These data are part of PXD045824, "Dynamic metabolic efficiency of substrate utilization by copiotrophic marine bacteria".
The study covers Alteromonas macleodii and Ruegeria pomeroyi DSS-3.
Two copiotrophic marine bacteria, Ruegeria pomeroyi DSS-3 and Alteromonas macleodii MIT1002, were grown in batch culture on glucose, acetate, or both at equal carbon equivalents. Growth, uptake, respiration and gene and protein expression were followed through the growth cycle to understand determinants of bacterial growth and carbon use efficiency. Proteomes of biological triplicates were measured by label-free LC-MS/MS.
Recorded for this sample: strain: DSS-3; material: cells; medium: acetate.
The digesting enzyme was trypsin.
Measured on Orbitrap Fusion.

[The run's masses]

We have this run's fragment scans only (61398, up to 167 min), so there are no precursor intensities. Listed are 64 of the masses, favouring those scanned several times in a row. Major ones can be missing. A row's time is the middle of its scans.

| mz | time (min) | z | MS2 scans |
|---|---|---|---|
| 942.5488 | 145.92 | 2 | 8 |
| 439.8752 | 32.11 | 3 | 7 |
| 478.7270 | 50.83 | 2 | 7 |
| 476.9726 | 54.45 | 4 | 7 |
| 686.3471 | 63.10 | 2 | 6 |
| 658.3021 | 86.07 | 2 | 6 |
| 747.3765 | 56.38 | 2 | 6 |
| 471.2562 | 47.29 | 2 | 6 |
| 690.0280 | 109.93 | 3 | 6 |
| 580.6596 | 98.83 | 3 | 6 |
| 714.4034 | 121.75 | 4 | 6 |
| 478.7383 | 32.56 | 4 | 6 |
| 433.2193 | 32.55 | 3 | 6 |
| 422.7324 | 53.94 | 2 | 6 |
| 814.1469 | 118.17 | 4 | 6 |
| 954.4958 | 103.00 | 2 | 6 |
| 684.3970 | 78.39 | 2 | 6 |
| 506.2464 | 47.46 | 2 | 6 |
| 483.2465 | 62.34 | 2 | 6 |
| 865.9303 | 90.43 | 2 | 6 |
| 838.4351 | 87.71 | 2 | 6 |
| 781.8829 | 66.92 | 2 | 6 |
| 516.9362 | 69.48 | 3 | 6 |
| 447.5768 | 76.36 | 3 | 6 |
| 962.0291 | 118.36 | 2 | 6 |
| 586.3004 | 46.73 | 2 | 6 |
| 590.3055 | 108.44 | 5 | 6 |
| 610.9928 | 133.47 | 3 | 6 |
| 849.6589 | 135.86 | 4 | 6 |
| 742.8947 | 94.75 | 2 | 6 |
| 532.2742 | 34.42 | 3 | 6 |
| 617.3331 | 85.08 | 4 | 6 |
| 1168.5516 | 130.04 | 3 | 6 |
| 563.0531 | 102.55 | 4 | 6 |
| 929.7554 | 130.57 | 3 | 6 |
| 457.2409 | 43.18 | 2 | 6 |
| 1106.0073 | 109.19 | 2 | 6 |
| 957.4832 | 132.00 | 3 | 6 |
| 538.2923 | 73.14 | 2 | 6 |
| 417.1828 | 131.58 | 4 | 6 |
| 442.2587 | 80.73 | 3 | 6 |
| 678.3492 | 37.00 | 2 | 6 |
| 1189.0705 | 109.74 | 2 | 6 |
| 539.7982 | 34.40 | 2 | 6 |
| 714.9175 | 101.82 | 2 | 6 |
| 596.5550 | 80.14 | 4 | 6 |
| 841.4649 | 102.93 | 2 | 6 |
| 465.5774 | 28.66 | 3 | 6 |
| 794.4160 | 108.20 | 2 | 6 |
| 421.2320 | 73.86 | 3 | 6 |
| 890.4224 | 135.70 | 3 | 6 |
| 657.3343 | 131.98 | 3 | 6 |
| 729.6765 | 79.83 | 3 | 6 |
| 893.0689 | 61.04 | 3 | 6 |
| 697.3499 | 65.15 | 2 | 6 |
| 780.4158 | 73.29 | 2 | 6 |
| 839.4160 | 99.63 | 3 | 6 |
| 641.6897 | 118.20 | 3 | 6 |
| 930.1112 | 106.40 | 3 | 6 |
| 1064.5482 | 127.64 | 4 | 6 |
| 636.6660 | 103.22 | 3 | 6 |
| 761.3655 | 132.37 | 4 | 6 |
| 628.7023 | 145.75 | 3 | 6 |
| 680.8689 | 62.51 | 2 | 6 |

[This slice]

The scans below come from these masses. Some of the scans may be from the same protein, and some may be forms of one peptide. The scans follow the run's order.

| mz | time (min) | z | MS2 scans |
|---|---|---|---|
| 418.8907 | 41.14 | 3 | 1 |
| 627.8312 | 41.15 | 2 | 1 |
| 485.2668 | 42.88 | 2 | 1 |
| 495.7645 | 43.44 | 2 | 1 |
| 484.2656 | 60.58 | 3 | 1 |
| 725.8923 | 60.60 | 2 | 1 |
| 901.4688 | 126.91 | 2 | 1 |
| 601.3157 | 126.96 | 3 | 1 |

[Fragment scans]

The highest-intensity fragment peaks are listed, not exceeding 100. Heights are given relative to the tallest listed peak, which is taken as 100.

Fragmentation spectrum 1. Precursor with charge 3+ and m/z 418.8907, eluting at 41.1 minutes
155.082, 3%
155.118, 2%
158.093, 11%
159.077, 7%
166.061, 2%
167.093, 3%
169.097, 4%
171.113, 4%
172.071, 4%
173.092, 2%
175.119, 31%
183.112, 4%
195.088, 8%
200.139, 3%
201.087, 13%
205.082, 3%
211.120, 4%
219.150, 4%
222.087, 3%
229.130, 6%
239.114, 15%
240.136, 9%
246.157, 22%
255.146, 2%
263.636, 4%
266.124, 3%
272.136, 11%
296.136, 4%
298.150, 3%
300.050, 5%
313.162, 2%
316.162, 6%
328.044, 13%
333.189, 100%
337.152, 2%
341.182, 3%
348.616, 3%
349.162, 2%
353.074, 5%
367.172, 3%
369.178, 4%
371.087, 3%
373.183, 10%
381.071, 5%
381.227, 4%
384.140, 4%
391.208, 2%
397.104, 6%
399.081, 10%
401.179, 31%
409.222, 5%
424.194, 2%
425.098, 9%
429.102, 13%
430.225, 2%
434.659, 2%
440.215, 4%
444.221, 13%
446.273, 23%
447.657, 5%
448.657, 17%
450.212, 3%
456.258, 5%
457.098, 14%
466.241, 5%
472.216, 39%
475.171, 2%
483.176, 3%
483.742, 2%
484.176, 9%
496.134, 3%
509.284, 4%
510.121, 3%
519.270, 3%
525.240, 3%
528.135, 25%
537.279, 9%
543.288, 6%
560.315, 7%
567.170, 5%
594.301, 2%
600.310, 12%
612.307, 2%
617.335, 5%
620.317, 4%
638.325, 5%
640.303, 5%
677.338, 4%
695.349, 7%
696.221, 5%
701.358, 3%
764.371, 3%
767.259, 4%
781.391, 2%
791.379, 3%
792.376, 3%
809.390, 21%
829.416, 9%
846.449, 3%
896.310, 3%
What each peak is:
155.08 int. AT-H2O
158.09 y1-NH3
159.08 int. TG
167.09 int. HG-CO
171.11 b2
172.07 int. GN
173.09 int. AT
175.12 y1
195.09 int. HG
211.12 int. TH-CO
229.13 y2-NH3
239.11 int. TH
246.16 y2
266.12 int. HGA
296.14 int. THG
316.16 y3-NH3
333.19 y3
367.17 int. THGA
381.23 a4
391.21 b4-H2O
409.22 b4
446.27 y4
466.24 b5
483.74 y10-NH3++
509.28 a6
519.27 b6-H2O
537.28 b6
543.29 y5-NH3
560.32 y5
600.31 y6-NH3
617.34 y6
620.32 b7-H2O
638.33 b7
677.34 b8-H2O
695.35 b8
701.36 y7-NH3
781.39 a9
791.38 b9-H2O
809.39 b9
829.42 y9-NH3
846.45 y9
Potential peptides:
1. GLTHGATGNISAR [99%]
From: 3-oxo-tetronate 4-phosphate decarboxylase (fucA, Q5LQD0)

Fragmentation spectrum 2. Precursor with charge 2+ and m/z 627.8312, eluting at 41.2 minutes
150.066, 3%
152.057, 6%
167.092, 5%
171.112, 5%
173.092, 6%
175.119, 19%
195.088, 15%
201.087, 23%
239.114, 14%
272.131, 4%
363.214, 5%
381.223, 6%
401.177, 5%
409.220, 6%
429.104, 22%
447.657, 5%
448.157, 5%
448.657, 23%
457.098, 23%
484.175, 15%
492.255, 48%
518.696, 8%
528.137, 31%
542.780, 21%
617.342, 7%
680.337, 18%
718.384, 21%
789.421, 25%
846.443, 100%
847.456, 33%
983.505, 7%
The same neutral mass as scan 1, at another charge and at about the same time. Recurring here: scan 1's b2, b4, y1, y6 and y9.
What each peak is:
167.09 int. HG-CO
171.11 b2
173.09 int. AT
175.12 y1
195.09 int. HG
239.11 int. TH
381.22 a4
409.22 b4
492.26 y10++
542.78 y11++
617.34 y6
718.38 y7
789.42 y8
846.44 y9
983.51 y10
Potential peptides:
1. GLTHGATGNISAR [99%]
From: 3-oxo-tetronate 4-phosphate decarboxylase (fucA, Q5LQD0)

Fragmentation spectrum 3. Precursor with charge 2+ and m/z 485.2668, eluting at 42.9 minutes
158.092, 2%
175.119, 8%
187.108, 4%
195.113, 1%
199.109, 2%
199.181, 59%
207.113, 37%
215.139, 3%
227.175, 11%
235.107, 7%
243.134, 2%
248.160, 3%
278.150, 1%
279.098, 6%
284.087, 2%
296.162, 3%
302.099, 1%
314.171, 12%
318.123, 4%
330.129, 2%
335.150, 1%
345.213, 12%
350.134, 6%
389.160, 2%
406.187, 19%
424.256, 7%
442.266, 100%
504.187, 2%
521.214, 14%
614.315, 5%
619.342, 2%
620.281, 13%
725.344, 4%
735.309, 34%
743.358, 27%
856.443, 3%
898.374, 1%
What each peak is:
195.11 int. PP
199.11 int. PT
199.18 a2
215.14 int. IE-CO
227.18 b2
243.13 int. IE
248.16 y2
278.15 int. PPT-H2O
284.09 int. EGD-H2O
296.16 int. PPT
302.10 int. EGD
345.21 y3
424.26 y4-H2O
442.27 y4
614.32 y6
725.34 y7-H2O
743.36 y7
856.44 y8
Potential peptides:
1. LIEGDPPTK [99%]
From: 3-oxo-tetronate 4-phosphate decarboxylase (fucA, Q5LQD0)

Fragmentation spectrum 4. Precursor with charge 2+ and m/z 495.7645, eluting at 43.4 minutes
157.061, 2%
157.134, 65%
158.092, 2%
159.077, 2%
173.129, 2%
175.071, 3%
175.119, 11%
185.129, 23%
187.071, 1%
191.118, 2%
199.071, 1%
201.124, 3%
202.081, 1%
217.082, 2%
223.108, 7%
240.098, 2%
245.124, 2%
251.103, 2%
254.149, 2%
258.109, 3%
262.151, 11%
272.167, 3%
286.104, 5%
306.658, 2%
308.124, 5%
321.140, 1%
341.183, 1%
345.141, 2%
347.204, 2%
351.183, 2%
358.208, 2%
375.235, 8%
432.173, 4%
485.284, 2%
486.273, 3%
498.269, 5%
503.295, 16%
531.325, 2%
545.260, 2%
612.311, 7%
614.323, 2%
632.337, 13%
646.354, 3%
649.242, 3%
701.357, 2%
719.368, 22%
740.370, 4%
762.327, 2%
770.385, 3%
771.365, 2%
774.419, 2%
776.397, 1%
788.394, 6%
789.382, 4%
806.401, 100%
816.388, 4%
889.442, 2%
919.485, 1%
What each peak is:
157.06 int. SS-H2O
157.13 a2
158.09 y1-NH3
173.13 int. LS-CO
175.07 int. SS
175.12 y1
185.13 b2
199.07 int. SE-H2O
201.12 int. LS
217.08 int. SE
240.10 int. EQ-H2O
245.12 y2-NH3
254.15 b3-H2O
258.11 int. EQ
262.15 y2
341.18 b4-H2O
345.14 int. SEQ
351.18 y6-H2O++
358.21 y3-NH3
375.24 y3
432.17 int. SSEQ
485.28 y4-H2O
503.30 y4
614.32 y5-H2O
632.34 y5
701.36 y6-H2O
719.37 y6
788.39 y7-H2O
789.38 y7-NH3
806.40 y7
919.49 y8
Potential peptides:
1. ALSSEQISR [99%]
From: 3-oxo-tetronate 4-phosphate decarboxylase (fucA, Q5LQD0)

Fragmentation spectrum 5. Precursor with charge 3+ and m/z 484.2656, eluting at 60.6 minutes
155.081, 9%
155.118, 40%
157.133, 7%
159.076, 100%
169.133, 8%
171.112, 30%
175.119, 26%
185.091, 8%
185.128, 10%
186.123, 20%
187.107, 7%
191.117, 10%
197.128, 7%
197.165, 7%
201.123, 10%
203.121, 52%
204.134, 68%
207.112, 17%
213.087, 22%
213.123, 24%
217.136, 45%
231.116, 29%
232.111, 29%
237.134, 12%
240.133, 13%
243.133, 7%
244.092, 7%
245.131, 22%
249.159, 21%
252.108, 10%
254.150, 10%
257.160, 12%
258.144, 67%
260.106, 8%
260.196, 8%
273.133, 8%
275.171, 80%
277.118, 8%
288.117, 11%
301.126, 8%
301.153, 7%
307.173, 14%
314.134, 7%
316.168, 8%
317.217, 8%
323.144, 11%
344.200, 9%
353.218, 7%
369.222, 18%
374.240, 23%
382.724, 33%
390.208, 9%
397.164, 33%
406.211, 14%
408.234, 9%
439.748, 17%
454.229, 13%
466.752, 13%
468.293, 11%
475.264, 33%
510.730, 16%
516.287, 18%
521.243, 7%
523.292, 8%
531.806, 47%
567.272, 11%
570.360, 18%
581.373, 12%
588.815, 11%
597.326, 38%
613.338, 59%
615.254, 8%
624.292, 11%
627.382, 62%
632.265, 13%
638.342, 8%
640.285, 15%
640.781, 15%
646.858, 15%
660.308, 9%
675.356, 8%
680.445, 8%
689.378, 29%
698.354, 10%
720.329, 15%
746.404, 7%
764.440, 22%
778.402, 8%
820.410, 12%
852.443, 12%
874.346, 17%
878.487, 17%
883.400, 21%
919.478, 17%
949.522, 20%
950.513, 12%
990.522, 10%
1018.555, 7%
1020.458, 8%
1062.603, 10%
What each peak is:
159.08 b2
186.12 y2-H2O
187.11 y2-NH3
204.13 y2
240.13 b3-H2O
254.15 int. GPV
257.16 y3-H2O
258.14 b3
275.17 y3
316.17 int. MLA
323.14 int. ANH
344.20 int. VML
353.22 int. GPVV
374.24 y4
382.72 y8++
439.75 y9++
466.75 y10-NH3++
475.26 y10++
523.29 y11-NH3++
531.81 y11++
570.36 y6
588.82 b12++
597.33 y12++
627.38 y7
638.34 y13-NH3++
646.86 y13++
764.44 y8
878.49 y9
949.52 y10
1062.60 y11
Potential peptides:
1. SAVMLANHGPVVAGK [99%]
From: 3-oxo-tetronate 4-phosphate decarboxylase (fucA, Q5LQD0)
Probably co-isolated: GLC[+57.0215]VHYAQDMQK (3+, m/z 483.89): b2 171.11, y3 406.21, b5 567.27, y6 720.33, y7 883.40, y8 1020.46

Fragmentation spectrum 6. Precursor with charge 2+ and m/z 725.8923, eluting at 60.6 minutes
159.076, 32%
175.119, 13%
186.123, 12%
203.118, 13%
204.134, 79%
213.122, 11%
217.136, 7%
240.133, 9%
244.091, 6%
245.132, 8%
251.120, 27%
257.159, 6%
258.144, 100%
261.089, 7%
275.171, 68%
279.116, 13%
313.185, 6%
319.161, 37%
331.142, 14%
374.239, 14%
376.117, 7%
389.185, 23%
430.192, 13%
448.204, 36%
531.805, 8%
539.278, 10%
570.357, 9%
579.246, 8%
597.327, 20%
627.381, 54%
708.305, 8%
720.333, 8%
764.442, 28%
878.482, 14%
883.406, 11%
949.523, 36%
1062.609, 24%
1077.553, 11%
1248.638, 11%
Same neutral mass as scan 5, at another charge and at about the same time. The peaks in common include that scan's y6, y7, y8, y9, y10, y11, y11++ and y12++.
What each peak is:
159.08 b2
186.12 y2-H2O
204.13 y2
217.14 int. ML-CO
240.13 b3-H2O
245.13 int. ML
257.16 y3-H2O
258.14 b3
275.17 y3
374.24 y4
389.19 b4
531.81 y11++
539.28 b11++
570.36 y6
597.33 y12++
627.38 y7
764.44 y8
878.48 y9
949.52 y10
1062.61 y11
1077.55 b11
Potential peptides:
1. SAVMLANHGPVVAGK [99%]
From: 3-oxo-tetronate 4-phosphate decarboxylase (fucA, Q5LQD0)

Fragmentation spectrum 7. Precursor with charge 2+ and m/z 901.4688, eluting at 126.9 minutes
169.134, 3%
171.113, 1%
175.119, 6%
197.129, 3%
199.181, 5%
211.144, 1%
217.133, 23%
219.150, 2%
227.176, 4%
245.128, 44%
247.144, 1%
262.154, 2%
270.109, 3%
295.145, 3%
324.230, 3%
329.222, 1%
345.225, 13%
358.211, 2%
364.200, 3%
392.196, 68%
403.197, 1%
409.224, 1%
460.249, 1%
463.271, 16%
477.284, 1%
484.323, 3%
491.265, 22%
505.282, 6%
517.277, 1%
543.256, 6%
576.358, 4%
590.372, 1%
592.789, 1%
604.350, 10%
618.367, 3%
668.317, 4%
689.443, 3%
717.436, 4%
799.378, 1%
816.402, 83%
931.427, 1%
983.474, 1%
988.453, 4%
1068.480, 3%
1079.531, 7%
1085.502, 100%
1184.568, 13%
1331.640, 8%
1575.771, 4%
What each peak is:
169.13 int. VP-CO
171.11 int. AV
175.12 y1
197.13 int. VP
199.18 a2
211.14 int. LP
217.13 int. PF-CO
219.15 int. FV-CO
227.18 b2
245.13 int. PF
247.14 int. FV
270.11 int. PGD
295.15 int. FF
324.23 b3
345.23 y3
358.21 int. LPF
392.20 int. PFF
460.25 y4
491.27 int. PFFV
505.28 int. LPFF
517.28 y5
543.26 y11++
590.37 a5
592.79 y12++
618.37 b5
717.44 b6
799.38 y8-NH3
816.40 y8
931.43 y9
988.45 y10
1068.48 y11-NH3
1085.50 y11
1184.57 y12
1331.64 y13
1575.77 y15
Potential peptides:
1. LLPFFVPGDPAMGDAVR [99%]
From: 3-oxo-tetronate 4-phosphate decarboxylase (fucA, Q5LQD0)

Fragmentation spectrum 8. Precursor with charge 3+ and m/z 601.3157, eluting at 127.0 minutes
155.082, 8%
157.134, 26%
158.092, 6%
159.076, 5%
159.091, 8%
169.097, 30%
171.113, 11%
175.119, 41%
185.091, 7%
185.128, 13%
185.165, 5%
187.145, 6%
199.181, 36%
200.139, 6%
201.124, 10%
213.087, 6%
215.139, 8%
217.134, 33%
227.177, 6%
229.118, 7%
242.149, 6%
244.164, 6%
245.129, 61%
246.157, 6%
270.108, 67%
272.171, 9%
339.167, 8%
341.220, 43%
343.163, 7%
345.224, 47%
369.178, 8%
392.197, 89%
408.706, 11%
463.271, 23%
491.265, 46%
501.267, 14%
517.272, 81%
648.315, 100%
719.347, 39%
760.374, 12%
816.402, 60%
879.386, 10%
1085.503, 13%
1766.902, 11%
Same neutral mass as scan 7, in a different charge state and at about the same time. The peaks in common include that scan's b2, y1, y3, y5, y8 and y11.
What each peak is:
155.08 int. PG
158.09 y1-NH3
169.10 int. PA
171.11 int. AV
175.12 y1
185.09 int. DP-CO
199.18 a2
213.09 int. DP
217.13 int. PF-CO
227.18 b2
245.13 int. PF
270.11 int. PGD
343.16 int. GDAV
345.22 y3
369.18 int. VPGD
392.20 int. PFF
408.71 y8++
491.27 int. PFFV
517.27 y5
648.32 y6
719.35 y7
816.40 y8
1085.50 y11
Potential peptides:
1. LLPFFVPGDPAMGDAVR [99%]
From: 3-oxo-tetronate 4-phosphate decarboxylase (fucA, Q5LQD0)

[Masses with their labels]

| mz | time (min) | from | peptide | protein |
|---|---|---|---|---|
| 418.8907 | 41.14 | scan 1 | GLTHGATGNISAR | fucA |
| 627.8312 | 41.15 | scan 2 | GLTHGATGNISAR | fucA |
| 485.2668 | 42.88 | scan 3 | LIEGDPPTK | fucA |
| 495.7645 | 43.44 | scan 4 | ALSSEQISR | fucA |
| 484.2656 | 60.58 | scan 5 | SAVMLANHGPVVAGK | fucA |
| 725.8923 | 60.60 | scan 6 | SAVMLANHGPVVAGK | fucA |
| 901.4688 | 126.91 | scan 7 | LLPFFVPGDPAMGDAVR | fucA |
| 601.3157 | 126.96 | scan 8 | LLPFFVPGDPAMGDAVR | fucA |

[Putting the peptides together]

- Scans 1, 2, 3, 4, 5, 6, 7 and 8: 5 peptides of 3-oxo-tetronate 4-phosphate decarboxylase (fucA, Q5LQD0). These scans cover residues 21-33, 65-73, 130-146, 153-167 and 196-204 of its 215 residues.